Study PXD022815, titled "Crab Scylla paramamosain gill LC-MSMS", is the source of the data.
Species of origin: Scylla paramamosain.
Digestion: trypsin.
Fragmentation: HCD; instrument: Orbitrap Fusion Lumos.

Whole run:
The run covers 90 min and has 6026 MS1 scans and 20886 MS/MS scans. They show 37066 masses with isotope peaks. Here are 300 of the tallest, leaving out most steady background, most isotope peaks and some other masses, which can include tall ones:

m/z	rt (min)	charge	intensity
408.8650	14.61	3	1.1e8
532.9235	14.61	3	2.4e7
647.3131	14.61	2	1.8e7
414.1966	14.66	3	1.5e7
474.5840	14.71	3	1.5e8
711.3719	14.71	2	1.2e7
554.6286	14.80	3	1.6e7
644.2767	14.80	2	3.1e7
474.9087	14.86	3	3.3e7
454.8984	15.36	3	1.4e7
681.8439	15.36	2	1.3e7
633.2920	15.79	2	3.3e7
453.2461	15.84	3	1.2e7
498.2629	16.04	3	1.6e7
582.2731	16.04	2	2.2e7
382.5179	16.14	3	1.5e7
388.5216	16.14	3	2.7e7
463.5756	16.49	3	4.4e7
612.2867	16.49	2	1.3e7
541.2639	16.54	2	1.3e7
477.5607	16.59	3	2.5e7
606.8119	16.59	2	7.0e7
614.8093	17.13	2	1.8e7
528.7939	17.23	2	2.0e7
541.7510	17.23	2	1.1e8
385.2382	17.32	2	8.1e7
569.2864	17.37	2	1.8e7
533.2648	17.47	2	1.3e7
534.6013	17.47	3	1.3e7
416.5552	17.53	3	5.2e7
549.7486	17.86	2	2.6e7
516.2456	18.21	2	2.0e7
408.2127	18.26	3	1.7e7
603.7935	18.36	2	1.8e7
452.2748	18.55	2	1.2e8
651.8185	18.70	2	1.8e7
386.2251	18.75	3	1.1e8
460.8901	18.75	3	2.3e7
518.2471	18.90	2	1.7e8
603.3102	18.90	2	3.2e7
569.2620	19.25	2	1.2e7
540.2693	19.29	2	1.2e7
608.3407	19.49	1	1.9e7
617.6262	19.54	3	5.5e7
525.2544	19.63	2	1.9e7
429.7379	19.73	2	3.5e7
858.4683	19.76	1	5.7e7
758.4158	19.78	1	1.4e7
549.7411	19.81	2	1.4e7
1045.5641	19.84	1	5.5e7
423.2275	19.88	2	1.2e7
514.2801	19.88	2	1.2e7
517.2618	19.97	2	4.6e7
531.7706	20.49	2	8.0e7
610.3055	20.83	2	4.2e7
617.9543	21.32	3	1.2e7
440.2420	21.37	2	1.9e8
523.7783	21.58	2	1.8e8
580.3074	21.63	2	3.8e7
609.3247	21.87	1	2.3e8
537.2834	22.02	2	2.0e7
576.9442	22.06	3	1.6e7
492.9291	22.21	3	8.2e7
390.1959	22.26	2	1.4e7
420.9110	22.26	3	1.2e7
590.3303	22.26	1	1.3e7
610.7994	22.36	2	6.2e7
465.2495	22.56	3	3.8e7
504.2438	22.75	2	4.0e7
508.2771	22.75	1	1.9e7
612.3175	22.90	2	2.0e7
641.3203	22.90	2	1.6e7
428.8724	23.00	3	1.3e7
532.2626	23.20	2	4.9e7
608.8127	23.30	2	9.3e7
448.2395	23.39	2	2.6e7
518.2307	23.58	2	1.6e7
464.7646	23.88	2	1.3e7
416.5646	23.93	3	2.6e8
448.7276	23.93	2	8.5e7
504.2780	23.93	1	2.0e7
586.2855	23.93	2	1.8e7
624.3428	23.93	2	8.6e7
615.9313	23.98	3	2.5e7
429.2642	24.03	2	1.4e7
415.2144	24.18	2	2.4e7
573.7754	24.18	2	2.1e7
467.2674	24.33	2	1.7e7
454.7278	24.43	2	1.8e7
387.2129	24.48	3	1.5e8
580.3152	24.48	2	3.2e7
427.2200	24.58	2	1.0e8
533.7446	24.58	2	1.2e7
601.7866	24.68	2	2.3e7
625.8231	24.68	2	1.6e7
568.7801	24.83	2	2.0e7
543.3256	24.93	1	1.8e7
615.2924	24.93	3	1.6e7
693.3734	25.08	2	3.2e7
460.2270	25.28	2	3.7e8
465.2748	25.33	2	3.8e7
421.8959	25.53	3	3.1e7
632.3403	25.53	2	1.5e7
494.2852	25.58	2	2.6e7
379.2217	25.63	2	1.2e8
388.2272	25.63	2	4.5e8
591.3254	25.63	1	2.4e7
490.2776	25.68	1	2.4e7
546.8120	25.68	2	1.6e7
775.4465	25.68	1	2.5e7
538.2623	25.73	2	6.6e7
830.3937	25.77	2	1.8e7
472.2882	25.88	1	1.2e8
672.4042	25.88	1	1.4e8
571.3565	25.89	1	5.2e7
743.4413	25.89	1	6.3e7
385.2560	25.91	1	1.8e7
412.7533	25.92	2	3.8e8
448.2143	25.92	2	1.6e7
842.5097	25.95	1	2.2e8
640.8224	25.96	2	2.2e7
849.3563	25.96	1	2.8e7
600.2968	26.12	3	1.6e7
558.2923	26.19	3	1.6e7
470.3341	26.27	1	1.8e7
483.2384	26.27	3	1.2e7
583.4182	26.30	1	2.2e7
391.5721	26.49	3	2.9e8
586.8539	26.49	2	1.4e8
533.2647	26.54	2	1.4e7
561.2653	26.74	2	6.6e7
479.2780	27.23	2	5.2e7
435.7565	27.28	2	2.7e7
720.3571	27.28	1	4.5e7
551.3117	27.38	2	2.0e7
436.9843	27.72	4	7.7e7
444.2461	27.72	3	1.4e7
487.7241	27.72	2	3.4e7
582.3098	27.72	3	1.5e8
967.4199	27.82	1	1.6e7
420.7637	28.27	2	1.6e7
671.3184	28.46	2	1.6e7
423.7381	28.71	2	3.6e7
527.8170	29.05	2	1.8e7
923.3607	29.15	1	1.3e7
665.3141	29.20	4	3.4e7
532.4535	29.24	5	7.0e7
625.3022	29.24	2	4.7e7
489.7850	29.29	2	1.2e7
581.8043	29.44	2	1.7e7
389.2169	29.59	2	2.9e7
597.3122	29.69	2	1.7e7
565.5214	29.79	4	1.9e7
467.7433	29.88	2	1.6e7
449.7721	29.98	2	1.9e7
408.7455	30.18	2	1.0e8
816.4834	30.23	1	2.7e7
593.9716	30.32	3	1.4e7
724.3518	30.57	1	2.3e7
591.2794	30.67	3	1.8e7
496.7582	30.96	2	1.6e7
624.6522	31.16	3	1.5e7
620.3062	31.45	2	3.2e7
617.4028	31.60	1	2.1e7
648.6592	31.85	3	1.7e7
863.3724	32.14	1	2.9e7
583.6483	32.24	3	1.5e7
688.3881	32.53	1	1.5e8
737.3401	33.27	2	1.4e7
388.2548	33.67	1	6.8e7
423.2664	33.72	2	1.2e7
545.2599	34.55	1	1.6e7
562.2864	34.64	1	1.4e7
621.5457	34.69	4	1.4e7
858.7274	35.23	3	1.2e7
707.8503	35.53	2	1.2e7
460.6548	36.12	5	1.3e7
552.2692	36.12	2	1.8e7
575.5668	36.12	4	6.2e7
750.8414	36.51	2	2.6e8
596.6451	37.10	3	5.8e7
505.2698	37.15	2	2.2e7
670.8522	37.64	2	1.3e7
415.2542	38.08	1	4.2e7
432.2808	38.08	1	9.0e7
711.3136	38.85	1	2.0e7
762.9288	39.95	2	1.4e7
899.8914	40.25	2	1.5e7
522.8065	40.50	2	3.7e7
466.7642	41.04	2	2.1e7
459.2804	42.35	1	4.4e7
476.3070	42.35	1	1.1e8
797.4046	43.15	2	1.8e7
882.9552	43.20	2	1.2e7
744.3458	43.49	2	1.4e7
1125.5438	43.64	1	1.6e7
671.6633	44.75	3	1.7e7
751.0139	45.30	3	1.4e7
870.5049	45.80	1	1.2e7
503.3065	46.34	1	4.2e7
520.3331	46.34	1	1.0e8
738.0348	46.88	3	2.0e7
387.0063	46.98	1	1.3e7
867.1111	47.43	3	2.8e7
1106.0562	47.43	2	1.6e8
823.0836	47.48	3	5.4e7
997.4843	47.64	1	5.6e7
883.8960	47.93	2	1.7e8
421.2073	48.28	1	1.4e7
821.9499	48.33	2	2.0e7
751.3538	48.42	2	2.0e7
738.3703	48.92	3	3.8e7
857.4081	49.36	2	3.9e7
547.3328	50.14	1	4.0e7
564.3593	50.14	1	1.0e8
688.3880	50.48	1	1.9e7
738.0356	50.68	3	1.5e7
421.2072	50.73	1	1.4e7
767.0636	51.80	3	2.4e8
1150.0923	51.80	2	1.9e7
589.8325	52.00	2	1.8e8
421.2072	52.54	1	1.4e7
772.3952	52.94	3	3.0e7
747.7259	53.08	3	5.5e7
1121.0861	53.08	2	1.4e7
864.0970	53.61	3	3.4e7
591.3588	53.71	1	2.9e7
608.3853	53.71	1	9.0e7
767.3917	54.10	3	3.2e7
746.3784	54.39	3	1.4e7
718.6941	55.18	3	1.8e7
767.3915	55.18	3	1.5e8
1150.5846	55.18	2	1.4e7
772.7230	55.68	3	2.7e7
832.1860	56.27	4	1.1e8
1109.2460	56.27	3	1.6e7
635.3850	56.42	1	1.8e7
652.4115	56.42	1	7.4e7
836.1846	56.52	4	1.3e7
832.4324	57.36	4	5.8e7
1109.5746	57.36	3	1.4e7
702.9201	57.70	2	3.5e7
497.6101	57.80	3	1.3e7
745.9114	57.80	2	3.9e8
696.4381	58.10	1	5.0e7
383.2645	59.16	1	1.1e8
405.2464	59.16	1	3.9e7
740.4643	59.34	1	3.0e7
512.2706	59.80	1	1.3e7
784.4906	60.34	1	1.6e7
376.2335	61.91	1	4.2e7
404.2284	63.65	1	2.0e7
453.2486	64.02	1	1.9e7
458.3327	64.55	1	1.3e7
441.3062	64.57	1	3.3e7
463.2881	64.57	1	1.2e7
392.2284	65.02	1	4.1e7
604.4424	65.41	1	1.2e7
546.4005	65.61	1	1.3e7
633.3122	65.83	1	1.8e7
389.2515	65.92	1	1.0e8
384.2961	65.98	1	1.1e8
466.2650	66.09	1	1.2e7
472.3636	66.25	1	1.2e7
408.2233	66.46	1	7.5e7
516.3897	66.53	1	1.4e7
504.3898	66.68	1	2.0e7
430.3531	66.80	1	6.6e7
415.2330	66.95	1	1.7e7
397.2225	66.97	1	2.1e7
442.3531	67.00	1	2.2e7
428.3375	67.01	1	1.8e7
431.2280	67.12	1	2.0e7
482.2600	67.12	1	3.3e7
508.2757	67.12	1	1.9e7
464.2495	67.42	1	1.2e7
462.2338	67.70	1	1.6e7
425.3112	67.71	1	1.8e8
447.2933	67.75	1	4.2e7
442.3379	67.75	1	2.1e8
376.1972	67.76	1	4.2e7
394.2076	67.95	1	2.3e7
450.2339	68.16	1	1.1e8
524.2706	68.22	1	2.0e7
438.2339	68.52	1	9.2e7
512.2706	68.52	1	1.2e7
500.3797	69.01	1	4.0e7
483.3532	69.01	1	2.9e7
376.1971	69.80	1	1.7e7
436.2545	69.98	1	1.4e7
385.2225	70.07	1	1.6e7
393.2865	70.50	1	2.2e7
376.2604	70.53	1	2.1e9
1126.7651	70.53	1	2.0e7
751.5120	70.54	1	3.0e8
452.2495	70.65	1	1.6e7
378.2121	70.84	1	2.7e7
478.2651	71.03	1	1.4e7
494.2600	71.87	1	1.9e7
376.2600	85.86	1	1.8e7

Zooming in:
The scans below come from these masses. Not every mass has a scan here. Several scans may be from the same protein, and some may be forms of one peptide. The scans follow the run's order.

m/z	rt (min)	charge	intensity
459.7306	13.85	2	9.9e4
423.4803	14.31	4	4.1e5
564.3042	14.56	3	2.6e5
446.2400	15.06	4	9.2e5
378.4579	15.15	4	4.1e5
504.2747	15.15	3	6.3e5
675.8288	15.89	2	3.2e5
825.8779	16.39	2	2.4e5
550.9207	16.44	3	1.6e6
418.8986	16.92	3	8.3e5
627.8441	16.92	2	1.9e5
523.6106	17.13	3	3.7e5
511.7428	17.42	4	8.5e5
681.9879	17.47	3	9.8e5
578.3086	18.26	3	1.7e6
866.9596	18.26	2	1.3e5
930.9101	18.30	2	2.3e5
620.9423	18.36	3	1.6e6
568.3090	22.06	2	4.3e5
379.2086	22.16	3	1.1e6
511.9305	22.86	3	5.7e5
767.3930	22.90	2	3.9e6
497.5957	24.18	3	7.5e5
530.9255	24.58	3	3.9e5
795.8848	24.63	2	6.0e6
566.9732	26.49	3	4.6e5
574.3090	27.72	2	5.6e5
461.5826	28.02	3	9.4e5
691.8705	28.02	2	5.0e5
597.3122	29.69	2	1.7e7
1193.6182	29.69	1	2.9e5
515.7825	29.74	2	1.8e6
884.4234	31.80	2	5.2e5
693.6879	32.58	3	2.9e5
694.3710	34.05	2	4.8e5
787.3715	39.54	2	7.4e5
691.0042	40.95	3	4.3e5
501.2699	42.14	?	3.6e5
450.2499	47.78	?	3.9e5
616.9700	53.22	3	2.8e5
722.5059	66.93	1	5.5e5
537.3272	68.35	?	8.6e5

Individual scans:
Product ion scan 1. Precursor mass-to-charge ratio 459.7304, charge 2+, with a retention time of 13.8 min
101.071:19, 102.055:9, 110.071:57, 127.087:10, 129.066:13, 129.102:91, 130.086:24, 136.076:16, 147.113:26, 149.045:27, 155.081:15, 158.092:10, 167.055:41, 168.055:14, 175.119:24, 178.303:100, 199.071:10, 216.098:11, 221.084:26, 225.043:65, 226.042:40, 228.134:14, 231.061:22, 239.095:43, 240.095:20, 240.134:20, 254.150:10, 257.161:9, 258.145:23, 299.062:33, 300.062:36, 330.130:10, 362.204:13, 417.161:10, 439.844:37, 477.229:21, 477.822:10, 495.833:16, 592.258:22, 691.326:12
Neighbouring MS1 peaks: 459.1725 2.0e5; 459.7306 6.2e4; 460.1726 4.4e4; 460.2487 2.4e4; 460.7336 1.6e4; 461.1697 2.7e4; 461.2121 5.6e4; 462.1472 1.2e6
Ion assignments:
147.11 y1 +K
362.20 y3 +SQ
477.23 y4 +D
592.26 y5 +D
691.33 y6 +V
129.07 b2 +AG
228.13 b3 +V
129.10 y1-H2O
130.09 y1-NH3
257.16 y2-H2O
258.15 y2-NH3
101.07 a2
Leading candidate: AGVVDDSQK
Confidence: 99%
Other possibilities: none close

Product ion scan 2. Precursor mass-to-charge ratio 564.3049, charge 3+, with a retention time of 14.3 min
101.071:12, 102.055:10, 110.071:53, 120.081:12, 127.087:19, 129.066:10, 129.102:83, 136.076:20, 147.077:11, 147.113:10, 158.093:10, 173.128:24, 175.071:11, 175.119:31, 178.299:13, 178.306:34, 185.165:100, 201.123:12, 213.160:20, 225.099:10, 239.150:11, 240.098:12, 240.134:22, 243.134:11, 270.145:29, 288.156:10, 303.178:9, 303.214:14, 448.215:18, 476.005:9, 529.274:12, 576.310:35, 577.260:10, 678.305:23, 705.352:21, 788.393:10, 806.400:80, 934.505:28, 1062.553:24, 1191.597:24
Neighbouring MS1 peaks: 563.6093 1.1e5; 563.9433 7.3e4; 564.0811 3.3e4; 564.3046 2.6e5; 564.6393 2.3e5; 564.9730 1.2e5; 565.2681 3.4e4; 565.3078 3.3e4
Ion assignments:
147.11 y1 +K
303.21 y2 +R
576.31 y5 +GSE
705.35 y6 +E
806.40 y7 +T
1062.55 y9 +QK
1191.60 y10 +E
213.16 b2 +VI
129.10 y1-H2O
788.39 y7-H2O
185.17 a2
270.15 int. ISS-H2O
288.16 int. ISS
101.07 Imm-Q
102.06 Imm-E
Leading candidate: VISSIEQKTEGSERK
Confidence: 99%
Other possibilities: none close

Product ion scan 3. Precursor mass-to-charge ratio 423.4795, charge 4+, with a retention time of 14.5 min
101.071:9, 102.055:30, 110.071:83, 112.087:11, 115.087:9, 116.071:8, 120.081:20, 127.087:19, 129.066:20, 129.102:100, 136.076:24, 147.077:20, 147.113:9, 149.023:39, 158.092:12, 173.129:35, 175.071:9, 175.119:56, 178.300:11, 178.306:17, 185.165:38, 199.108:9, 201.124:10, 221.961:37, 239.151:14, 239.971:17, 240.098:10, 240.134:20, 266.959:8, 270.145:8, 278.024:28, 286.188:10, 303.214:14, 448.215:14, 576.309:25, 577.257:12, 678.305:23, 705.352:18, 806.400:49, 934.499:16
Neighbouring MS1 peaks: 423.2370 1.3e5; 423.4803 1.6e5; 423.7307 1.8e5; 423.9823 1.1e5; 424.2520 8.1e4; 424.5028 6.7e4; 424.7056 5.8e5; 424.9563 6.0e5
The same neutral mass as scan 2, in a different charge state and at about the same time. Shared peaks include that scan's y1, y2, y5, y6 and y7.
Ion assignments:
147.11 y1 +K
303.21 y2 +R
576.31 y5 +GSE
705.35 y6 +E
806.40 y7 +T
934.50 y8 +K
129.10 y1-H2O
286.19 y2-NH3
185.17 a2
101.07 Imm-Q
102.06 Imm-E
112.09 Imm-R-NH3
Leading candidate: VISSIEQKTEGSERK
Confidence: 90%
Other possibilities: none close

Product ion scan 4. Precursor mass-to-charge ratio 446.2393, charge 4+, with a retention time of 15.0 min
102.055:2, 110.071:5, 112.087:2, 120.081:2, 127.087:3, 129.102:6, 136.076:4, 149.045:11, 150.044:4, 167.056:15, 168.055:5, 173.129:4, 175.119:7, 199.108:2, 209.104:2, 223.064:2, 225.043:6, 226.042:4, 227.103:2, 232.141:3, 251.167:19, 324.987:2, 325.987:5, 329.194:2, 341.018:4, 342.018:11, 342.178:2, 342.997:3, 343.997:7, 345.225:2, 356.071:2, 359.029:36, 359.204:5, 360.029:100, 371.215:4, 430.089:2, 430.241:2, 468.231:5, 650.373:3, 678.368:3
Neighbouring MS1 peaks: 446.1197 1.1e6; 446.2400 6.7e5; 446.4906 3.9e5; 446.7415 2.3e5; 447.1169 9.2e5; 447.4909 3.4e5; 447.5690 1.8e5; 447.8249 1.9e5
Ion assignments:
175.12 y1 +R
232.14 y2 +G
251.17 y4++ +IR
359.20 y6++ +TD
371.22 y3-NH3
468.23 b4-NH3
678.37 b6-NH3
102.06 Imm-E
112.09 Imm-R-NH3
Leading candidate: DRGRPLPEGSTDIRGR
Confidence: 90%
Other possibilities: none close

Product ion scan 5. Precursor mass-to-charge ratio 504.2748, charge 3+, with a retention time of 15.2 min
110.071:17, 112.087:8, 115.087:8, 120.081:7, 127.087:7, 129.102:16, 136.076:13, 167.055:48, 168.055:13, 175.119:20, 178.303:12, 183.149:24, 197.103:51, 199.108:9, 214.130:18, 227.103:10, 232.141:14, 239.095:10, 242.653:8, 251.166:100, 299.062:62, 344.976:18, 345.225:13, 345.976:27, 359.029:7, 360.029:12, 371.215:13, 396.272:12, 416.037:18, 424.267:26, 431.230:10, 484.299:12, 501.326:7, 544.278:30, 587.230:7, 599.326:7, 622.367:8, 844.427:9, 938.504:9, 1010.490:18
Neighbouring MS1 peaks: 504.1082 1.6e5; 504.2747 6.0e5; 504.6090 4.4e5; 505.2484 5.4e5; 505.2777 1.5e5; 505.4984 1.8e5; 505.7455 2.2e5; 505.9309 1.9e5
Compared with scan 4, the neutral mass is about 271.13 Da lighter. Shared peaks include that scan's y1, y2 and y4++.
Ion assignments:
175.12 y1 +R
232.14 y2 +G
501.33 y4 +IR
251.17 y4++
431.23 y8++
544.28 y10++ +PE
214.13 b2 +GR
424.27 b4 +PL
1010.49 b10
371.22 y3-NH3
484.30 y4-NH3
242.65 y4-NH3++
599.33 y5-NH3
844.43 y8-NH3
197.10 b2-NH3
396.27 a4
199.11 int. PE-CO
227.10 int. PE
587.23 int. PEGSTD
112.09 Imm-R-NH3
Leading candidate: GRPLPEGSTDIRGR
Confidence: 90%
Other possibilities: none close

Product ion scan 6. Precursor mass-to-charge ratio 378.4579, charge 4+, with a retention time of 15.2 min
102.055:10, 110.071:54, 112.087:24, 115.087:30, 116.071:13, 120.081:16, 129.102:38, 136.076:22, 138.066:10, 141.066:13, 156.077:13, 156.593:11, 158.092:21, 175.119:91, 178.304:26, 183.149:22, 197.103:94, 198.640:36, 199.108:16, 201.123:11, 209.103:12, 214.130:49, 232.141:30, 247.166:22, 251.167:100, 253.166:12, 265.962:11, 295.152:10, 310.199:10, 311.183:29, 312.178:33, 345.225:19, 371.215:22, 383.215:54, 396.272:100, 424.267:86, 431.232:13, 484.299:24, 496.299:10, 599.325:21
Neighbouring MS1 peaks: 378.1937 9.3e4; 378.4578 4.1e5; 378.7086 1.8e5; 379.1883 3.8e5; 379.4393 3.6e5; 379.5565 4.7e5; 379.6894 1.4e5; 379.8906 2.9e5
Same neutral mass as scan 5, in a different charge state and at about the same time. The peaks in common include that scan's b2, b4, y1, y2, y4++ and y8++.
Ion assignments:
175.12 y1 +R
232.14 y2 +G
251.17 y4++ +IR
431.23 y8++
214.13 b2 +GR
311.18 b3 +P
424.27 b4 +L
158.09 y1-NH3
371.22 y3-NH3
484.30 y4-NH3
599.33 y5-NH3
197.10 b2-NH3
396.27 a4
102.06 Imm-E
112.09 Imm-R-NH3
Leading candidate: GRPLPEGSTDIRGR
Confidence: 99%
Other possibilities: none close

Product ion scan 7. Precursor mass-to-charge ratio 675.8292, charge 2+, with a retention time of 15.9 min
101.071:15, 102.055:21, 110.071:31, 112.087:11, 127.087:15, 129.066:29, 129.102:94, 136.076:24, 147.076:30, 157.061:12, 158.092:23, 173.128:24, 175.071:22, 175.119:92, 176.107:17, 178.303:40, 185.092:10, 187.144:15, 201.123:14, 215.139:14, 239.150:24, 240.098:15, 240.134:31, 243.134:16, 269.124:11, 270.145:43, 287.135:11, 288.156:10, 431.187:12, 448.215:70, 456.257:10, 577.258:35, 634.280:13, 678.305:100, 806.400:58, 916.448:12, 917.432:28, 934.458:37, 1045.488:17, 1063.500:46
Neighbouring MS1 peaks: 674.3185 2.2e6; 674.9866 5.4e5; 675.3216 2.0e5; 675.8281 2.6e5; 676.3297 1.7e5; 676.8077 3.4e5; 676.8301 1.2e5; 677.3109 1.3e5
Ion assignments:
175.12 y1 +R
448.22 y4 +GSE
577.26 y5 +E
678.31 y6 +T
806.40 y7 +K
934.46 y8 +Q
1063.50 y9 +E
175.07 b2 +SS
288.16 b3 +I
158.09 y1-NH3
287.14 y2-NH3
431.19 y4-NH3
916.45 y8-H2O
917.43 y8-NH3
1045.49 y9-H2O
157.06 b2-H2O
270.15 b3-H2O
147.08 a2
173.13 int. SI-CO
201.12 int. SI
215.14 int. IE-CO
243.13 int. IE
101.07 Imm-Q
102.06 Imm-E
112.09 Imm-R-NH3
Leading candidate: SSIEQKTEGSER
Confidence: 99%
Other possibilities: none close

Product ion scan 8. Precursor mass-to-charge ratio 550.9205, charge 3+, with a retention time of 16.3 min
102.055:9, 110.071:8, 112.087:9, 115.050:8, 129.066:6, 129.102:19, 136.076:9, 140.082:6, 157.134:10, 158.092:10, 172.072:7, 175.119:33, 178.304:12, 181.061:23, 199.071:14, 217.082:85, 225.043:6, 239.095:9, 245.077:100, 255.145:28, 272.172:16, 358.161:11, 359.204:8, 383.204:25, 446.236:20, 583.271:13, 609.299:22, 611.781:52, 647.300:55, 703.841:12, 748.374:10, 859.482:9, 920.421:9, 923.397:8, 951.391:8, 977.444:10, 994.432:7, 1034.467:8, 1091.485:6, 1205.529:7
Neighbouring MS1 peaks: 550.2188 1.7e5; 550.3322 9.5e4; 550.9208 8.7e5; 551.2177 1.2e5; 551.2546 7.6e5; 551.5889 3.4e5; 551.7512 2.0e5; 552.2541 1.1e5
Ion assignments:
175.12 y1 +R
272.17 y2 +P
359.20 y3 +S
446.24 y4 +S
609.30 y5 +Y
383.20 y6++ +R
583.27 y12++
611.78 y13++ +G
647.30 y14++ +A
703.84 y15++ +L
245.08 b2 +DE
358.16 b3 +L
1205.53 b13
158.09 y1-NH3
255.15 y2-NH3
748.37 y6-NH3
920.42 y8-NH3
977.44 y9-NH3
1034.47 y10-NH3
1091.49 y11-NH3
217.08 a2
115.05 int. GG
129.07 int. AG
172.07 int. GGG
102.06 Imm-E
112.09 Imm-R-NH3
136.08 Imm-Y
Leading candidate: DELAGGGGGGDRYSSPR
Confidence: 99%
Other possibilities: none close

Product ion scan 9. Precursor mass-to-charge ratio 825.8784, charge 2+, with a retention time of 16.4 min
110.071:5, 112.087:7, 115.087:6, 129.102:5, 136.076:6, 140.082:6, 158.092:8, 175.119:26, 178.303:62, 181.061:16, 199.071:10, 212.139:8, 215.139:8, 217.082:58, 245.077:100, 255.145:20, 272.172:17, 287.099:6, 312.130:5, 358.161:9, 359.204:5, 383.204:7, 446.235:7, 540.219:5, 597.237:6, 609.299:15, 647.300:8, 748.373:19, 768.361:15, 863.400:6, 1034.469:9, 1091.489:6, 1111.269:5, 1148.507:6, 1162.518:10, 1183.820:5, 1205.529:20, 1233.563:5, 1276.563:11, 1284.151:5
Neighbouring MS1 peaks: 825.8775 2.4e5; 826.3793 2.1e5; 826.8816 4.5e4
Same neutral mass as scan 8, at another charge and at about the same time. Shared peaks include scan 8's b3, b13, y1, y2, y3, y4, y5 and y14++.
Ion assignments:
175.12 y1 +R
272.17 y2 +P
359.20 y3 +S
446.24 y4 +S
609.30 y5 +Y
647.30 y14++
768.36 y16++ +EL
245.08 b2 +DE
358.16 b3 +L
1205.53 b13
158.09 y1-NH3
255.15 y2-NH3
748.37 y6-NH3
863.40 y7-NH3
1034.47 y10-NH3
1091.49 y11-NH3
1148.51 y12-NH3
1276.56 y14-NH3
217.08 a2
287.10 int. GGGD
112.09 Imm-R-NH3
136.08 Imm-Y
Leading candidate: DELAGGGGGGDRYSSPR
Confidence: 99%
Other possibilities: none close

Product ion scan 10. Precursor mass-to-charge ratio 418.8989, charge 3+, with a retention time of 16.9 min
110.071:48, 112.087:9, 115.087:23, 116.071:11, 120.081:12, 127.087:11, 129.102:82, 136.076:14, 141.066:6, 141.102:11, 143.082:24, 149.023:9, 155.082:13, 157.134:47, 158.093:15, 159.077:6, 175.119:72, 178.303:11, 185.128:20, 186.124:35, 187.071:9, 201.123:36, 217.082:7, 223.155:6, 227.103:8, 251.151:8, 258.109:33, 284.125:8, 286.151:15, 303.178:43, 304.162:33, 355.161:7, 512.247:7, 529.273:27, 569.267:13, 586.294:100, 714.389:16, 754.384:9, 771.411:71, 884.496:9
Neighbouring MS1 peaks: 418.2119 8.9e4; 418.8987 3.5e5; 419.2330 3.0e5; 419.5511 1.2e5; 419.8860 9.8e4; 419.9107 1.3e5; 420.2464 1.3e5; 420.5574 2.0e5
Ion assignments:
175.12 y1 +R
303.18 y2 +Q
529.27 y4 +PE
586.29 y5 +G
714.39 y6 +K
771.41 y7 +G
884.50 y8 +I
185.13 b2 +LA
158.09 y1-NH3
286.15 y2-NH3
512.25 y4-NH3
569.27 y5-NH3
754.38 y7-NH3
157.13 a2
115.09 int. AA-CO
127.09 int. GP-CO
143.08 int. AA
155.08 int. GP
159.08 int. AD-CO
186.12 int. GK
187.07 int. AD
227.10 int. PE
258.11 int. EQ
284.13 int. GPE
355.16 int. PEQ
112.09 Imm-R-NH3
Leading candidate: LAADIGKGPEQR
Confidence: 99%
Other possibilities: none close

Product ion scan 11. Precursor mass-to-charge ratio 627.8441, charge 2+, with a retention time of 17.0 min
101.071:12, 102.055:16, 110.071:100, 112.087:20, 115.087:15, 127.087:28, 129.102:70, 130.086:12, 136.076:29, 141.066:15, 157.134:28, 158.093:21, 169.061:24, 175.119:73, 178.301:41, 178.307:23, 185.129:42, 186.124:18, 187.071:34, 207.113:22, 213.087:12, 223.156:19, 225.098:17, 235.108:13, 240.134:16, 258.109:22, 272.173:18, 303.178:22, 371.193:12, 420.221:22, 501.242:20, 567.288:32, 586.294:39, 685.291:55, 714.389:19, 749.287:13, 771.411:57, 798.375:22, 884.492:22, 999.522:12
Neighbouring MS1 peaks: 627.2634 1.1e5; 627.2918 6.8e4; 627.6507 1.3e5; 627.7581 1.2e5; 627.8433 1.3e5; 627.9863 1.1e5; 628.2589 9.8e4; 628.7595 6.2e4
The same neutral mass as scan 10, in a different charge state and at about the same time. Recurring here: scan 10's b2, y1, y2, y5, y6, y7 and y8.
Ion assignments:
175.12 y1 +R
303.18 y2 +Q
586.29 y5 +GPE
714.39 y6 +K
771.41 y7 +G
884.49 y8 +I
999.52 y9 +D
185.13 b2 +LA
371.19 b4 +AD
158.09 y1-NH3
157.13 a2
258.11 int. AAD
101.07 Imm-Q
102.06 Imm-E
112.09 Imm-R-NH3
Leading candidate: LAADIGKGPEQR
Confidence: 99%
Other possibilities: none close

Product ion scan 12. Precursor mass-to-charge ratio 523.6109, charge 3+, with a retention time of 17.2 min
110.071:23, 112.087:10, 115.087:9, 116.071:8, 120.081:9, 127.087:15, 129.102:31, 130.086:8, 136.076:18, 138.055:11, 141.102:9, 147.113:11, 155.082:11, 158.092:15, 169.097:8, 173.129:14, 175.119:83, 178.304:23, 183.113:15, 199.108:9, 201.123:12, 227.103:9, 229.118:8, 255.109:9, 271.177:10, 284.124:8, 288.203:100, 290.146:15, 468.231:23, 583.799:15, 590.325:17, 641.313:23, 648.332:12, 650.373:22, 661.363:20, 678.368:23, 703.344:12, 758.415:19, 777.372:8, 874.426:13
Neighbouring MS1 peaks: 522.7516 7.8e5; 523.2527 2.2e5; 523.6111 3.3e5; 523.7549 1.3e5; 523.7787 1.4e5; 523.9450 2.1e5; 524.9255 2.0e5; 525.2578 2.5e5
Ion assignments:
175.12 y1 +R
288.20 y2 +I
648.33 y6
777.37 y7 +E
874.43 y8 +P
583.80 b11++
641.31 b12++ +D
158.09 y1-NH3
271.18 y2-NH3
255.11 b2-NH3
468.23 b4-NH3
678.37 b6-NH3
199.11 int. PE-CO
201.12 int. DI-CO
227.10 int. PE
229.12 int. DI
284.12 int. PEG
112.09 Imm-R-NH3
Leading candidate: DRGRPLPEGSTDIR
Confidence: 90%
Other possibilities: none close

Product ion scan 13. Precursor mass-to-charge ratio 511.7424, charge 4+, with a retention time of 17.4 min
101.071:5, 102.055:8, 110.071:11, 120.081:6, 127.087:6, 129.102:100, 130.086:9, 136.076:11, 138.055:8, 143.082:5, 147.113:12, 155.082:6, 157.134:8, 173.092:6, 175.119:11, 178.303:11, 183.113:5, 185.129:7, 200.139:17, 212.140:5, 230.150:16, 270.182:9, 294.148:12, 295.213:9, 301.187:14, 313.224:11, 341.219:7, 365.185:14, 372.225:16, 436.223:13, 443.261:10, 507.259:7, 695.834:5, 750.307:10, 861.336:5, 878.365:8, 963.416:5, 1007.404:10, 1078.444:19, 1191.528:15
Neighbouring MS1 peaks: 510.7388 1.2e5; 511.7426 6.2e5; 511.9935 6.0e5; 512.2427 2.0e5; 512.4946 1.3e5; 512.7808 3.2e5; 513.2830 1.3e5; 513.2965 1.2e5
Ion assignments:
147.11 y1 +K
294.15 y2 +M[Oxidation]
365.19 y3 +A
436.22 y4 +A
507.26 y5 +A
200.14 b2 +AK
313.22 b3 +L
695.83 b12++
129.10 y1-H2O
130.09 y1-NH3
230.15 y2-CH4SO
301.19 y3-CH4SO
372.23 y4-CH4SO
443.26 y5-CH4SO
183.11 b2-NH3
295.21 b3-H2O
101.07 Imm-Q
102.06 Imm-E
136.08 Imm-Y
Leading candidate: AKLAEQAERYDDM[Oxidation]AAAM[Oxidation]K
Confidence: 90%
Other possibilities: none close

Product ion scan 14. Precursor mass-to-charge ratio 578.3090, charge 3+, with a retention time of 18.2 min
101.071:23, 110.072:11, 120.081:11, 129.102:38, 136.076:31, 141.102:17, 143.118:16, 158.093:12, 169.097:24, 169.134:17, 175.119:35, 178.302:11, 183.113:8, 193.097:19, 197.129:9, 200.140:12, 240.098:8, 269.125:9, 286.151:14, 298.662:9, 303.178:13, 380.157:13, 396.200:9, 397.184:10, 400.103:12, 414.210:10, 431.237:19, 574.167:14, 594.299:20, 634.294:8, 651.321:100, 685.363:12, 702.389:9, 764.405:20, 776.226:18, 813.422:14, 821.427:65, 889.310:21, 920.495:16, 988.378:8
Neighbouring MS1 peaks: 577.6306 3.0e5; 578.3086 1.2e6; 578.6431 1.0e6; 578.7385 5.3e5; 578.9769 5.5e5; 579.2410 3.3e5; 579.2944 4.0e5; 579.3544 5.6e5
Ion assignments:
175.12 y1 +R
303.18 y2 +Q
431.24 y3 +Q
594.30 y4 +Y
651.32 y5 +G
764.41 y6 +L
821.43 y7 +G
920.50 y8 +V
200.14 b2 +AK
685.36 b7
813.42 b8 +Q
158.09 y1-NH3
286.15 y2-NH3
414.21 y3-NH3
634.29 y5-NH3
183.11 b2-NH3
141.10 b3-H2O++
298.66 b6-H2O++
101.07 Imm-Q
136.08 Imm-Y
Leading candidate: AKVNNSAQVGLGYQQR
Confidence: 98%
Other possibilities: none close

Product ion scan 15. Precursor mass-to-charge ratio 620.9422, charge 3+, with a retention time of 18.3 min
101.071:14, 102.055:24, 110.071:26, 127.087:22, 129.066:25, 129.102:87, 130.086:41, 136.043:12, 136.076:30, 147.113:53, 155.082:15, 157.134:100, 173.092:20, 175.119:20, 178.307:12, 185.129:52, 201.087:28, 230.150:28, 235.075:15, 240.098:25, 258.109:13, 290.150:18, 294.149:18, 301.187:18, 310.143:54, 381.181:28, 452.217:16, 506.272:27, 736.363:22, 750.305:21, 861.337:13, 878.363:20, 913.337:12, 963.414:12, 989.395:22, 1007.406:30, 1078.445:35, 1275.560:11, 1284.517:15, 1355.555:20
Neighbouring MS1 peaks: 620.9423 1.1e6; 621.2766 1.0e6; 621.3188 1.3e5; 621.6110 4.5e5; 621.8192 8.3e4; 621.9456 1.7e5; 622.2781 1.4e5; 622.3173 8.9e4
Ion assignments:
147.11 y1 +K
310.14 y2 +M[Dioxidation]
381.18 y3 +A
452.22 y4 +A
185.13 b2 +LA
129.10 y1-H2O
130.09 y1-NH3
157.13 a2
101.07 Imm-Q
102.06 Imm-E
136.08 Imm-Y
Leading candidate: LAEQAERYDDM[Oxidation]AAAM[Dioxidation]K
Confidence: 40%
Other possibilities: something unlisted 60%

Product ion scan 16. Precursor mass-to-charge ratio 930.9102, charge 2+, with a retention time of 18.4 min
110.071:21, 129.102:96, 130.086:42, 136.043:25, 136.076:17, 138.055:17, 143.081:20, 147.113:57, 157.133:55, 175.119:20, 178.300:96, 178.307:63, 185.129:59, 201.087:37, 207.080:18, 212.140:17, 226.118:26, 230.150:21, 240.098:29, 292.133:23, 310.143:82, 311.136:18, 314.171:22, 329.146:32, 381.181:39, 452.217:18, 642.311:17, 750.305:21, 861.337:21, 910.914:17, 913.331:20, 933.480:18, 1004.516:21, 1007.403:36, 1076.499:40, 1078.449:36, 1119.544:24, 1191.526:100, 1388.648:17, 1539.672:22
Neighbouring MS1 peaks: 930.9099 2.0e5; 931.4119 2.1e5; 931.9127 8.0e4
Ion assignments:
147.11 y1 +K
310.14 y2 +M[Dioxidation]
381.18 y3 +A
452.22 y4 +A
185.13 b2 +LA
314.17 b3 +E
642.31 b6 +QAE
1076.50 b9 +RYD
1191.53 b10 +D
129.10 y1-H2O
130.09 y1-NH3
292.13 y2-H2O
157.13 a2
311.14 int. AEQ-H2O
329.15 int. AEQ
136.08 Imm-Y
Leading candidate: LAEQAERYDDM[Oxidation]AAAM[Dioxidation]K
Confidence: 90%
Other possibilities: none close

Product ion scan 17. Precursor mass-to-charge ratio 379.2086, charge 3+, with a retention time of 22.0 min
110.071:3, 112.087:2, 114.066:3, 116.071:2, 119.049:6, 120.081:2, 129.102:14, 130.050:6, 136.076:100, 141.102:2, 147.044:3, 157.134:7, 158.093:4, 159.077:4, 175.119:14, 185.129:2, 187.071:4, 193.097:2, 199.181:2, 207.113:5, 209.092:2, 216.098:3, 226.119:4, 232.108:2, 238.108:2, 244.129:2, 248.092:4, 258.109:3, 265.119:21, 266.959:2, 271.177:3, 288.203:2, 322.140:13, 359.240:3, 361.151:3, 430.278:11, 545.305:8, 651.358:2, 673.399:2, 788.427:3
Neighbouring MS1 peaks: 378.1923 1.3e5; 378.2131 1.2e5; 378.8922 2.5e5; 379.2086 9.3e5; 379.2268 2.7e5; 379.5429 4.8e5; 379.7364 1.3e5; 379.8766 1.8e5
Ion assignments:
175.12 y1 +R
288.20 y2 +L
359.24 y3 +A
430.28 y4 +A
545.31 y5 +D
673.40 y6 +K
788.43 y7 +D
158.09 y1-NH3
271.18 y2-NH3
207.11 a2
157.13 int. AL-CO
159.08 int. DA-CO
185.13 int. AL
187.07 int. DA
244.13 int. DK
258.11 int. DAA
112.09 Imm-R-NH3
136.08 Imm-Y
Leading candidate: YALDKDAALR
Confidence: 99%
Other possibilities: none close

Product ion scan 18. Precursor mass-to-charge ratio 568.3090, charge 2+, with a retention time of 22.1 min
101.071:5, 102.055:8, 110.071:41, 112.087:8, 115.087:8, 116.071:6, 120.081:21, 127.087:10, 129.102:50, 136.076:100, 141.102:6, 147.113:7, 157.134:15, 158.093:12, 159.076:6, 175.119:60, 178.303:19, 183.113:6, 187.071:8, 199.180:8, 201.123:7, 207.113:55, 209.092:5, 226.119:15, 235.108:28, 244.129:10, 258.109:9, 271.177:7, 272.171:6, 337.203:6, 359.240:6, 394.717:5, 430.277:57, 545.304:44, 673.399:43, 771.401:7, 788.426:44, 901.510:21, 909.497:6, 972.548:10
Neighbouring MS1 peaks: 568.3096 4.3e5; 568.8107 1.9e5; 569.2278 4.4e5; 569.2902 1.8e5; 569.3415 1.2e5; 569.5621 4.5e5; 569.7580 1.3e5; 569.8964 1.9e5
Same neutral mass as scan 17, at another charge and at about the same time. Shared peaks include scan 17's y1, y3, y4, y5, y6 and y7.
Ion assignments:
175.12 y1 +R
359.24 y3 +AL
430.28 y4 +A
545.30 y5 +D
673.40 y6 +K
337.20 y6++
788.43 y7 +D
394.72 y7++
901.51 y8 +L
972.55 y9 +A
235.11 b2 +YA
158.09 y1-NH3
271.18 y2-NH3
771.40 y7-NH3
207.11 a2
159.08 int. DA-CO
187.07 int. DA
244.13 int. DK
258.11 int. DAA
112.09 Imm-R-NH3
136.08 Imm-Y
Leading candidate: YALDKDAALR
Confidence: 99%
Other possibilities: none close

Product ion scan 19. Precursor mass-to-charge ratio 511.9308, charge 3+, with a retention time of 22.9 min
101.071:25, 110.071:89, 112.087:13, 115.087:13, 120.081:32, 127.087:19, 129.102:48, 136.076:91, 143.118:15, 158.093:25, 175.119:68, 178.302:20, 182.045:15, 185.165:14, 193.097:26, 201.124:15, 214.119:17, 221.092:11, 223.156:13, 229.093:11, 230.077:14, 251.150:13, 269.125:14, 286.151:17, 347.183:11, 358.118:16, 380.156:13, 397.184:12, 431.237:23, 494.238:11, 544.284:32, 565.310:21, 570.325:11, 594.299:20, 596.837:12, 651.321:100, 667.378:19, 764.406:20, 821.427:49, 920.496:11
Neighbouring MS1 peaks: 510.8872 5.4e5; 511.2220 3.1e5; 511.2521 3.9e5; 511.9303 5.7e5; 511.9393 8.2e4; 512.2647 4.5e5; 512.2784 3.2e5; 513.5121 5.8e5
Relative to scan 14, this peptide measures about 199.13 Da lighter. The peaks in common include scan 14's y1, y3, y4, y5, y6, y7 and y8.
Ion assignments:
175.12 y1 +R
431.24 y3 +QQ
594.30 y4 +Y
651.32 y5 +G
764.41 y6 +L
821.43 y7 +G
920.50 y8 +V
214.12 b2 +VN
158.09 y1-NH3
286.15 y2-NH3
397.18 b4-H2O
193.10 int. GY-CO
221.09 int. GY
229.09 int. NN
101.07 Imm-Q
112.09 Imm-R-NH3
136.08 Imm-Y
Leading candidate: VNNSAQVGLGYQQR
Confidence: 99%
Other possibilities: none close

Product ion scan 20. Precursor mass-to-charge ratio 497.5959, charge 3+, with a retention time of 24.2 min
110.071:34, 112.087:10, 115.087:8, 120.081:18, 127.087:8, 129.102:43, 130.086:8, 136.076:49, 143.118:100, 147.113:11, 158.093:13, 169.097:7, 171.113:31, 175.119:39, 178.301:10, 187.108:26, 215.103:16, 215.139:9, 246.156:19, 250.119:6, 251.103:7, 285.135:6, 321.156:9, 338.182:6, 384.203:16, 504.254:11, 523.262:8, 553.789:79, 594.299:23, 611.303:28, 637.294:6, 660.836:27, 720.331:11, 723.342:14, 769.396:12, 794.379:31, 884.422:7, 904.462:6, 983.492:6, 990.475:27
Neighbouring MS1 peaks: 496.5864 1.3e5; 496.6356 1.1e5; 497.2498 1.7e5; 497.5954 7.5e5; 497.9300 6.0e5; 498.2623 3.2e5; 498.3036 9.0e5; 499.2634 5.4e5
Ion assignments:
175.12 y1 +R
338.18 y2 +Y
523.26 y4 +AN
594.30 y5 +A
723.34 y6 +E
794.38 y7 +A
504.25 y9++ +GR
553.79 y10++ +V
611.30 y11++ +D
660.84 y12++ +V
171.11 b2 +AV
158.09 y1-NH3
321.16 y2-NH3
990.48 y9-NH3
143.12 a2
187.11 int. VD-CO
215.10 int. VD
112.09 Imm-R-NH3
136.08 Imm-Y
Leading candidate: AVVDVGRAEAANYR
Confidence: 99%
Other possibilities: none close

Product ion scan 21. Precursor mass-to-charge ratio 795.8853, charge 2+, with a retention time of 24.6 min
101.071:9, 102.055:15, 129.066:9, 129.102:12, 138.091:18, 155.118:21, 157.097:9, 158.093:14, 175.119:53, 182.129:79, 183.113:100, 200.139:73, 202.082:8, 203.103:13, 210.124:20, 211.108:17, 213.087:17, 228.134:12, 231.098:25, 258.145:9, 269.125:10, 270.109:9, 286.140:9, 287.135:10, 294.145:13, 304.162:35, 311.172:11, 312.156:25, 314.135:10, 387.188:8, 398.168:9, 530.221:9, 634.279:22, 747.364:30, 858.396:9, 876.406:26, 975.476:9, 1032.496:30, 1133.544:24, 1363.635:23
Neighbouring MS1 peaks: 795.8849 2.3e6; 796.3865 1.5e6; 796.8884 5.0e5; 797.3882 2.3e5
Ion assignments:
175.12 y1 +R
304.16 y2 +E
634.28 y5 +SNE
747.36 y6 +L
876.41 y7 +E
975.48 y8 +V
1032.50 y9 +G
1133.54 y10 +T
1363.64 y12 +TE
228.13 b2 +QV
158.09 y1-NH3
287.14 y2-NH3
530.22 y4-NH3
858.40 y7-H2O
210.12 b2-H2O
211.11 b2-NH3
311.17 b3-H2O
312.16 b3-NH3
101.07 a1
200.14 a2
129.10 int. GV-CO
157.10 int. GV
202.08 int. SN
203.10 int. TE-CO
213.09 int. TE-H2O
231.10 int. TE
258.15 int. TGV
286.14 int. GVE
387.19 int. ETGV
102.06 Imm-E
Leading candidate: QVTETGVELSNEER
Confidence: 99%
Other possibilities: none close

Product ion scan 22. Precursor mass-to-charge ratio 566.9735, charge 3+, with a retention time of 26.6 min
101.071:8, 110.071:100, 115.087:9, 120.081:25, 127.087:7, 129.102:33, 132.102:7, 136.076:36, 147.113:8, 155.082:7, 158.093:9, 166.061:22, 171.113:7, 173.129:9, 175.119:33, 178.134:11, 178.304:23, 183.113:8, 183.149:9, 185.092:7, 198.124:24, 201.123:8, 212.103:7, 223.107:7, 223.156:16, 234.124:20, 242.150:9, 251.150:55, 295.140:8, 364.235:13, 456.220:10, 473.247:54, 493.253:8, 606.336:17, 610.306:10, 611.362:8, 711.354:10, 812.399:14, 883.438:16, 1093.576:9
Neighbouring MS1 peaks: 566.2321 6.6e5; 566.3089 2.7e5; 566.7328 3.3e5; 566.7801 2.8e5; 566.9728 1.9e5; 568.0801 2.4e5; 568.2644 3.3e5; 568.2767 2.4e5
Ion assignments:
175.12 y1 +R
473.25 y5
610.31 y6 +H
711.35 y7 +T
812.40 y8 +T
883.44 y9 +A
1093.58 y11 +PL
251.15 b2 +LH
364.24 b3 +L
606.34 b5 +QN
158.09 y1-NH3
456.22 y5-NH3
223.16 a2
127.09 int. PG-CO
155.08 int. PG
212.10 int. NP
242.15 int. LQ
493.25 int. HLQN
101.07 Imm-Q
110.07 Imm-H
Leading candidate: LHLQNPLATTHPGGSR
Confidence: 99%
Other possibilities: none close

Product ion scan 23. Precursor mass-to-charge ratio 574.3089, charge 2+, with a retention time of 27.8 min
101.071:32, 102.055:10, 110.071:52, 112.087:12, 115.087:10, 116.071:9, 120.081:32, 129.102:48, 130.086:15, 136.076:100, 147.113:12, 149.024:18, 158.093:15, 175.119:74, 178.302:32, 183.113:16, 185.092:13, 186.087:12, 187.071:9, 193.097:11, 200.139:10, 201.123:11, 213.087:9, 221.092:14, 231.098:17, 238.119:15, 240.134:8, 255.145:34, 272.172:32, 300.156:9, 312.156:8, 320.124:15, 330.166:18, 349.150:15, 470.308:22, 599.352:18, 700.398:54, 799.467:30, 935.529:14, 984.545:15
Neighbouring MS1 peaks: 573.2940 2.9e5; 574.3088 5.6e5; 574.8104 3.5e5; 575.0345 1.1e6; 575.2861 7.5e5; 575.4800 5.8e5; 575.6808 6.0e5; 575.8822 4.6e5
Ion assignments:
175.12 y1 +R
272.17 y2 +P
470.31 y4 +VV
599.35 y5 +E
700.40 y6 +T
799.47 y7 +V
984.55 y9 +GQ
221.09 b2 +YG
349.15 b3 +Q
158.09 y1-NH3
255.15 y2-NH3
193.10 a2
183.11 int. VT-H2O
186.09 int. GQ
201.12 int. VT
213.09 int. TE-H2O
231.10 int. TE
312.16 int. VTE-H2O
330.17 int. VTE
101.07 Imm-Q
102.06 Imm-E
112.09 Imm-R-NH3
136.08 Imm-Y
Leading candidate: YGQVTEVVPR
Confidence: 99%
Other possibilities: none close

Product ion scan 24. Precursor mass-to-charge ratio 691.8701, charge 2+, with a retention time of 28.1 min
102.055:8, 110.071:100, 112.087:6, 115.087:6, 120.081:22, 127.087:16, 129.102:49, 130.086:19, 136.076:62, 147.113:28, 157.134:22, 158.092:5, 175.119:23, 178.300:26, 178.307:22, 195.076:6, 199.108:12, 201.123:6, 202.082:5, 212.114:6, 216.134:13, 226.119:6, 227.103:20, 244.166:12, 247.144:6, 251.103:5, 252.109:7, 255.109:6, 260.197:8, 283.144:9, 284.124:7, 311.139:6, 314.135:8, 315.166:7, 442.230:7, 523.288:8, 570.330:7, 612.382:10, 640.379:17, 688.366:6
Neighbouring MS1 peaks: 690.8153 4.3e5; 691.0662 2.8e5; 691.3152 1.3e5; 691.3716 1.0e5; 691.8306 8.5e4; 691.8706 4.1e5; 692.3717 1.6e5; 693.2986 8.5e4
Ion assignments:
147.11 y1 +K
260.20 y2 +L
570.33 y4 +FY
129.10 y1-H2O
130.09 y1-NH3
255.11 b3-H2O
314.14 int. PES
442.23 int. PESK
523.29 int. VFYL
688.37 int. PESKVF
102.06 Imm-E
120.08 Imm-F
136.08 Imm-Y
Leading candidate: ASNPESKVFYLK
Confidence: 90%
Other possibilities: none close

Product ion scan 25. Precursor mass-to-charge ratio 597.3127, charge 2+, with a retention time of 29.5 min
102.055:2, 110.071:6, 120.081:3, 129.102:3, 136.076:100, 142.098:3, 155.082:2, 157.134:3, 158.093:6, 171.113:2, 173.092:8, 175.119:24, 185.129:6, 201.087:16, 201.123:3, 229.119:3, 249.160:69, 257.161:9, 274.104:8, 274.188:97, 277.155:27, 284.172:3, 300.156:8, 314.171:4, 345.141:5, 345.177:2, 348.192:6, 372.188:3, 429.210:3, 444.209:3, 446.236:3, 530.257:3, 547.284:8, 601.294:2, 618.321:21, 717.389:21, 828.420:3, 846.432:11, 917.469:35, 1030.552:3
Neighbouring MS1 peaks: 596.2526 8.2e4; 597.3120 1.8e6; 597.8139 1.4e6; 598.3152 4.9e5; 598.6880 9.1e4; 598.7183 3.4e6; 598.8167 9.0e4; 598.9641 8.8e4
Ion assignments:
175.12 y1 +R
274.19 y2 +V
446.24 y4 +GD
547.28 y5 +T
618.32 y6 +A
717.39 y7 +V
846.43 y8 +E
917.47 y9 +A
1030.55 y10 +L
277.16 b2 +YL
348.19 b3 +A
158.09 y1-NH3
257.16 y2-NH3
372.19 y3-NH3
429.21 y4-NH3
530.26 y5-NH3
601.29 y6-NH3
828.42 y8-H2O
249.16 a2
155.08 int. AT-H2O
157.13 int. LA-CO
171.11 int. VA
173.09 int. AT
185.13 int. LA
201.09 int. AE
201.12 int. EV-CO
229.12 int. EV
274.10 int. TGD
300.16 int. AEV
314.17 int. LAE
345.14 int. ATGD
102.06 Imm-E
136.08 Imm-Y
Leading candidate: YLAEVATGDVR
Confidence: 99%
Other possibilities: none close

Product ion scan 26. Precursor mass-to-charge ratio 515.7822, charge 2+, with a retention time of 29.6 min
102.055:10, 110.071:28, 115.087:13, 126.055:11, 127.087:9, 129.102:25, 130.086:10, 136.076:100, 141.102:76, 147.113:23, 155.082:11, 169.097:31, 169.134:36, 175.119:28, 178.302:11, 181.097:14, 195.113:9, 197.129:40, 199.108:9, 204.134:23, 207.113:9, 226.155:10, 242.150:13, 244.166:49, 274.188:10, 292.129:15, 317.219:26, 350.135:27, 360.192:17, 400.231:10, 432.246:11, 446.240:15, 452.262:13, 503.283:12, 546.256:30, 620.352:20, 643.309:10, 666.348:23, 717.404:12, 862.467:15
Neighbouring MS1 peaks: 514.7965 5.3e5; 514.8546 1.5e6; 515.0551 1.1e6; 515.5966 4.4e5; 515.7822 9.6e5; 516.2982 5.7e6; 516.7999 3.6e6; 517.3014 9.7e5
Ion assignments:
147.11 y1 +K
204.13 y2 +G
317.22 y3 +L
432.25 y4 +D
503.28 y5 +A
666.35 y6 +Y
862.47 y8 +PV
169.10 b2 +AP
129.10 y1-H2O
130.09 y1-NH3
141.10 a2
169.13 int. PV-CO
195.11 int. PP
197.13 int. PV
350.14 int. YAD
360.19 int. PVY
546.26 int. PVYAD
643.31 int. PPVYAD
136.08 Imm-Y
Leading candidate: APPVYADLGK
Confidence: 99%
Other possibilities: none close

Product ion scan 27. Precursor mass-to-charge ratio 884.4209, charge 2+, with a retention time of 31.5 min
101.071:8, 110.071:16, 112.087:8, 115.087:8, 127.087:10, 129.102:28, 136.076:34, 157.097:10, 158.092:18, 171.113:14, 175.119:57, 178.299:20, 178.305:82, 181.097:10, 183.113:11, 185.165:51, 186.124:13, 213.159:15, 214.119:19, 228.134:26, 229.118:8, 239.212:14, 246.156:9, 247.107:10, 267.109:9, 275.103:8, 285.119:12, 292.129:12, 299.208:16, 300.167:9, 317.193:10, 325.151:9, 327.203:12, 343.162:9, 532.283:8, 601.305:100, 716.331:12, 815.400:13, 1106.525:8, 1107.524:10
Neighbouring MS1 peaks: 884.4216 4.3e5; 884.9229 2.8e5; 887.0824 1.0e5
Ion assignments: no ion series assigned
Leading candidate: not identified

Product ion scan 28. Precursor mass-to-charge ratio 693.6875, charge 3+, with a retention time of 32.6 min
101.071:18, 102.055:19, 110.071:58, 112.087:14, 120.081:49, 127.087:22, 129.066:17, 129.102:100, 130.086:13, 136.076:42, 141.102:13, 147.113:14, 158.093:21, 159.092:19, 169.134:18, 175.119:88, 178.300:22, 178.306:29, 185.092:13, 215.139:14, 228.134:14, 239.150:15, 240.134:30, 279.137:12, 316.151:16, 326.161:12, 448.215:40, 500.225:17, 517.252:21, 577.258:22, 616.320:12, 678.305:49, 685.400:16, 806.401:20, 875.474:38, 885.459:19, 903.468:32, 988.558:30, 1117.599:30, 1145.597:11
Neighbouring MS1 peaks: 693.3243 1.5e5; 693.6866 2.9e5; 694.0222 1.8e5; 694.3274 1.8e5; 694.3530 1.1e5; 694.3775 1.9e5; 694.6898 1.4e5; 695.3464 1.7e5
Relative to scan 7, this peptide measures about 728.40 Da heavier. Recurring here: scan 7's y1, y4, y5, y6 and y7. Moved by the same mass: scan 7's b2 to 903.47 (b8 here).
Ion assignments:
175.12 y1 +R
448.22 y4 +GSE
577.26 y5 +E
678.31 y6 +T
806.40 y7 +K
517.25 b4
616.32 b5 +V
903.47 b8 +ISS
1145.60 b10 +IE
158.09 y1-NH3
500.23 b4-NH3
885.46 b8-H2O
875.47 a8
1117.60 a10
101.07 Imm-Q
102.06 Imm-E
112.09 Imm-R-NH3
159.09 Imm-W
Leading candidate: SSWRVISSIEQKTEGSER
Confidence: 99%
Other possibilities: none close

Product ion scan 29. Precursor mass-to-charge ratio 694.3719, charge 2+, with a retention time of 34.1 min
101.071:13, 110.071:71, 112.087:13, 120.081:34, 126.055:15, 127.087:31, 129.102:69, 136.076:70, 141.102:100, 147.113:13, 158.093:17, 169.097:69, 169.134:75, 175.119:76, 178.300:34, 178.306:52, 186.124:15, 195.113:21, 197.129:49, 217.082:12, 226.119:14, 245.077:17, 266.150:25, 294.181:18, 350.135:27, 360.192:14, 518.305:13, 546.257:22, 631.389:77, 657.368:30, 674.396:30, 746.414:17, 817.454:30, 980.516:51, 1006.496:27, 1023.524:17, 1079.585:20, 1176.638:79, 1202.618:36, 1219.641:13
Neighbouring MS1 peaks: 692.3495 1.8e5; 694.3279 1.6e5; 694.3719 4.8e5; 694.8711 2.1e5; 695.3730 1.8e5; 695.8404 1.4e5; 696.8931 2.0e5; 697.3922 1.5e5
Ion assignments: no ion series assigned
Leading candidate: unidentified

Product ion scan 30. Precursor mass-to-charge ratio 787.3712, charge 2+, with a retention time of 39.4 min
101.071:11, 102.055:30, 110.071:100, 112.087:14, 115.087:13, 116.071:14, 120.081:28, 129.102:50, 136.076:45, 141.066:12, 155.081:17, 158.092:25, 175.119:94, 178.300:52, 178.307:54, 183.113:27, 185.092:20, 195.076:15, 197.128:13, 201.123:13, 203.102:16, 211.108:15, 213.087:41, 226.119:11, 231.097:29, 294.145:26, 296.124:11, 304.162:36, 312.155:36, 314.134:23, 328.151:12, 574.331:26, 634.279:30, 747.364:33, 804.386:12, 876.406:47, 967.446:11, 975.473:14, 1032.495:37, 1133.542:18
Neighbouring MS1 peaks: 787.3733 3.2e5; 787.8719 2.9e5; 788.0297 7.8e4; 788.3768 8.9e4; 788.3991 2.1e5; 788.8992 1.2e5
Against scan 21, the neutral mass is about 17.03 Da lighter. The peaks in common include that scan's y1, y2, y5, y6, y7, y8, y9 and y10. Shifted by that mass: that scan's b2 to 211.11.
Ion assignments:
175.12 y1 +R
304.16 y2 +E
634.28 y5 +SNE
747.36 y6 +L
876.41 y7 +E
975.47 y8 +V
1032.50 y9 +G
1133.54 y10 +T
211.11 b2 +[Gln->pyro-Glu]-QV
312.16 b3 +T
158.09 y1-NH3
294.15 b3-H2O
183.11 a2
101.07 Imm-Q
102.06 Imm-E
112.09 Imm-R-NH3
Leading candidate: [Gln->pyro-Glu]-QVTETGVELSNEER
Confidence: 99%
Other possibilities: none close

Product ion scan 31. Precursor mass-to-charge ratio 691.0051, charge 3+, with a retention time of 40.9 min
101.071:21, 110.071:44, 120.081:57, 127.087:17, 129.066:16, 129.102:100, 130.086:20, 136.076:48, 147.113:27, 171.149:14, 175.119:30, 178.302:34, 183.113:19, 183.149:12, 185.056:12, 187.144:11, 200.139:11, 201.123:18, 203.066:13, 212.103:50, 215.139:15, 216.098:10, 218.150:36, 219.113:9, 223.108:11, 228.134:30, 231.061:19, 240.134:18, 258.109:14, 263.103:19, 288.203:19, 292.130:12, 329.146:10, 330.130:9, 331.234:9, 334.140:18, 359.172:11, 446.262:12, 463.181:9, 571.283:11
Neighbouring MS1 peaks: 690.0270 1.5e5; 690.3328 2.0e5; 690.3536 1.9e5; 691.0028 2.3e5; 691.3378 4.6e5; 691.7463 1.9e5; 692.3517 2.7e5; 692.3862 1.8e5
Relative to scan 1, this peptide measures about 1152.55 Da heavier. Recurring here: scan 1's b2, b3 and y1.
Ion assignments:
147.11 y1 +K
218.15 y2 +A
331.23 y3 +I
446.26 y4 +D
129.07 b2 +AG
228.13 b3 +V
129.10 y1-H2O
130.09 y1-NH3
201.12 y2-NH3
101.07 a2
200.14 a3
329.15 int. QEA
330.13 int. VDD
334.14 int. AFD
463.18 int. EAFD
120.08 Imm-F
136.08 Imm-Y
Leading candidate: AGVVDDSQKSYQEAFDIAK
Confidence: 90%
Other possibilities: none close

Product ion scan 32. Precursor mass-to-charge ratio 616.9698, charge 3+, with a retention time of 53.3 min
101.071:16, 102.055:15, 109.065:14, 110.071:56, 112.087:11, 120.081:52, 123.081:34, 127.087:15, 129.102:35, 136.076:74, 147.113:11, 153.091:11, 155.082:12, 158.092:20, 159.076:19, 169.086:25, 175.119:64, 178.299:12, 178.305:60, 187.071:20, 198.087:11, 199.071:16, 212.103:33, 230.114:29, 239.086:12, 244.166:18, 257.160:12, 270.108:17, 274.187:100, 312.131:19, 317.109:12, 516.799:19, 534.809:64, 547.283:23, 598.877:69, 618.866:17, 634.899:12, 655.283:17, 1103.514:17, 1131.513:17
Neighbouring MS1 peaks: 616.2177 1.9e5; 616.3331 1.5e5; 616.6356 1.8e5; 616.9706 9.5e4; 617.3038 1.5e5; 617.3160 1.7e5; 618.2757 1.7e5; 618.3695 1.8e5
Ion assignments:
175.12 y1 +R
274.19 y2 +V
547.28 y5 +TGD
655.28 b5
1131.51 b9
158.09 y1-NH3
257.16 y2-NH3
1103.51 a9
212.10 int. ATG-H2O
230.11 int. ATG
102.06 Imm-E
112.09 Imm-R-NH3
136.08 Imm-Y
Leading candidate: GDYYRYLAEVATGDVR via the M+1 peak
Confidence: 85%
Other possibilities: something unlisted 15%

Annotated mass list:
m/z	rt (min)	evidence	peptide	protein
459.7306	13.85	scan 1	AGVVDDSQK	14-3-3 protein zeta (H9C3G6)
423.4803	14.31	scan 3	VISSIEQKTEGSERK	14-3-3 protein zeta (H9C3G6)
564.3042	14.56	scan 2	VISSIEQKTEGSERK	14-3-3 protein zeta (H9C3G6)
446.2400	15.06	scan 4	DRGRPLPEGSTDIRGR	Basement membrane-specific heparan sulfate proteoglycan core protein-like (A0AAW0UHW4)
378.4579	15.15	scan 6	GRPLPEGSTDIRGR	Basement membrane-specific heparan sulfate proteoglycan core protein-like (A0AAW0UHW4)
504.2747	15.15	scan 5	GRPLPEGSTDIRGR	Basement membrane-specific heparan sulfate proteoglycan core protein-like (A0AAW0UHW4)
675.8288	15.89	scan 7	SSIEQKTEGSER	14-3-3 protein zeta (H9C3G6)
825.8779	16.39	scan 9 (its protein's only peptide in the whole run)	DELAGGGGGGDRYSSPR	RanBP2-type domain-containing protein (A0AAW0UFL2) (rests on one peptide)
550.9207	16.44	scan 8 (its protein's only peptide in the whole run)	DELAGGGGGGDRYSSPR	RanBP2-type domain-containing protein (A0AAW0UFL2) (rests on one peptide)
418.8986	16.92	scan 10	LAADIGKGPEQR	ANT2
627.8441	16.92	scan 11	LAADIGKGPEQR	ANT2
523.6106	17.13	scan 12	DRGRPLPEGSTDIR	Basement membrane-specific heparan sulfate proteoglycan core protein-like (A0AAW0UHW4)
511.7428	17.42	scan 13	AKLAEQAERYDDM[Oxidation]AAAM[Oxidation]K	14-3-3 protein zeta (H9C3G6)
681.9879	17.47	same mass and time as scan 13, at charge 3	AKLAEQAERYDDM[Oxidation]AAAM[Oxidation]K	14-3-3 protein zeta (H9C3G6)
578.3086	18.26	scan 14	AKVNNSAQVGLGYQQR	Voltage-dependent anion-selective channel protein 3 (A0AAW0TLF0)
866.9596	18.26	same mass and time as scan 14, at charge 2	AKVNNSAQVGLGYQQR	Voltage-dependent anion-selective channel protein 3 (A0AAW0TLF0)
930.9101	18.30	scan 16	LAEQAERYDDM[Oxidation]AAAM[Dioxidation]K	14-3-3 protein zeta (H9C3G6)
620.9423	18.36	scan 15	LAEQAERYDDM[Oxidation]AAAM[Dioxidation]K (only a guess)	14-3-3 protein zeta (H9C3G6), if the peptide is right
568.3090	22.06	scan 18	YALDKDAALR	Voltage-dependent anion-selective channel protein 3 (A0AAW0TLF0)
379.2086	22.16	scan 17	YALDKDAALR	Voltage-dependent anion-selective channel protein 3 (A0AAW0TLF0)
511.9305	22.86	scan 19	VNNSAQVGLGYQQR	Voltage-dependent anion-selective channel protein 3 (A0AAW0TLF0)
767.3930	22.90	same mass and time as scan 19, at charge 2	VNNSAQVGLGYQQR	Voltage-dependent anion-selective channel protein 3 (A0AAW0TLF0)
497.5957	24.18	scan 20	AVVDVGRAEAANYR	Proteasome subunit alpha type (A0AAW0T3A2)
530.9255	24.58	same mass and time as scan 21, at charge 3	QVTETGVELSNEER	14-3-3 protein zeta (H9C3G6)
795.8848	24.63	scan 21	QVTETGVELSNEER	14-3-3 protein zeta (H9C3G6)
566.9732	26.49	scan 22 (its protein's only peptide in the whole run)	LHLQNPLATTHPGGSR	protein-ribulosamine 3-kinase (A0AAW0U1R8) (rests on one peptide)
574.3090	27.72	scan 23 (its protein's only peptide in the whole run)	YGQVTEVVPR	phosphoserine transaminase (A0AAW0TJ91) (rests on one peptide)
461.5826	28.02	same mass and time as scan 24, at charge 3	ASNPESKVFYLK	14-3-3 protein zeta (H9C3G6)
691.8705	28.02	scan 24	ASNPESKVFYLK	14-3-3 protein zeta (H9C3G6)
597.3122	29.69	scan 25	YLAEVATGDVR	14-3-3 protein zeta (H9C3G6)
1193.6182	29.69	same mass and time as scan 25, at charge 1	YLAEVATGDVR	14-3-3 protein zeta (H9C3G6)
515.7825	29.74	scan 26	APPVYADLGK	Voltage-dependent anion-selective channel protein 3 (A0AAW0TLF0)
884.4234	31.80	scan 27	unassigned	-
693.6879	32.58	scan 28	SSWRVISSIEQKTEGSER	14-3-3 protein zeta (H9C3G6)
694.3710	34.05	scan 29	unassigned	-
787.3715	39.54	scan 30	[Gln->pyro-Glu]-QVTETGVELSNEER	14-3-3 protein zeta (H9C3G6)
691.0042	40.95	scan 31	AGVVDDSQKSYQEAFDIAK	14-3-3 protein zeta (H9C3G6)
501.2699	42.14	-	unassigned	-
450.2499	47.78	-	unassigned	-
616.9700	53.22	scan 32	GDYYRYLAEVATGDVR via the M+1 peak	14-3-3 protein zeta (H9C3G6)
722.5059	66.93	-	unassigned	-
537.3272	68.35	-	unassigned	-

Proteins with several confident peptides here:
- Scans 1, 2, 3, 7, 13, 16, 21, 24, 25, 28, 30, 31 and 32: 11 peptides of 14-3-3 protein zeta (H9C3G6). These scans cover residues 11-42, 58-76, 110-121 and 124-158 of its 248 residues. Scan 15 may belong here too.
- Scans 4, 5, 6 and 12: 3 peptides of Basement membrane-specific heparan sulfate proteoglycan core protein-like (O3P69_003489, A0AAW0UHW4). These scans cover residues 1674-1689 of its 2412 residues.
- Scans 14, 17, 18, 19 and 26: 4 peptides of Voltage-dependent anion-selective channel protein 3 (O3P69_020226, A0AAW0TLF0). These scans cover residues 2-11 and 224-249 of its 282 residues.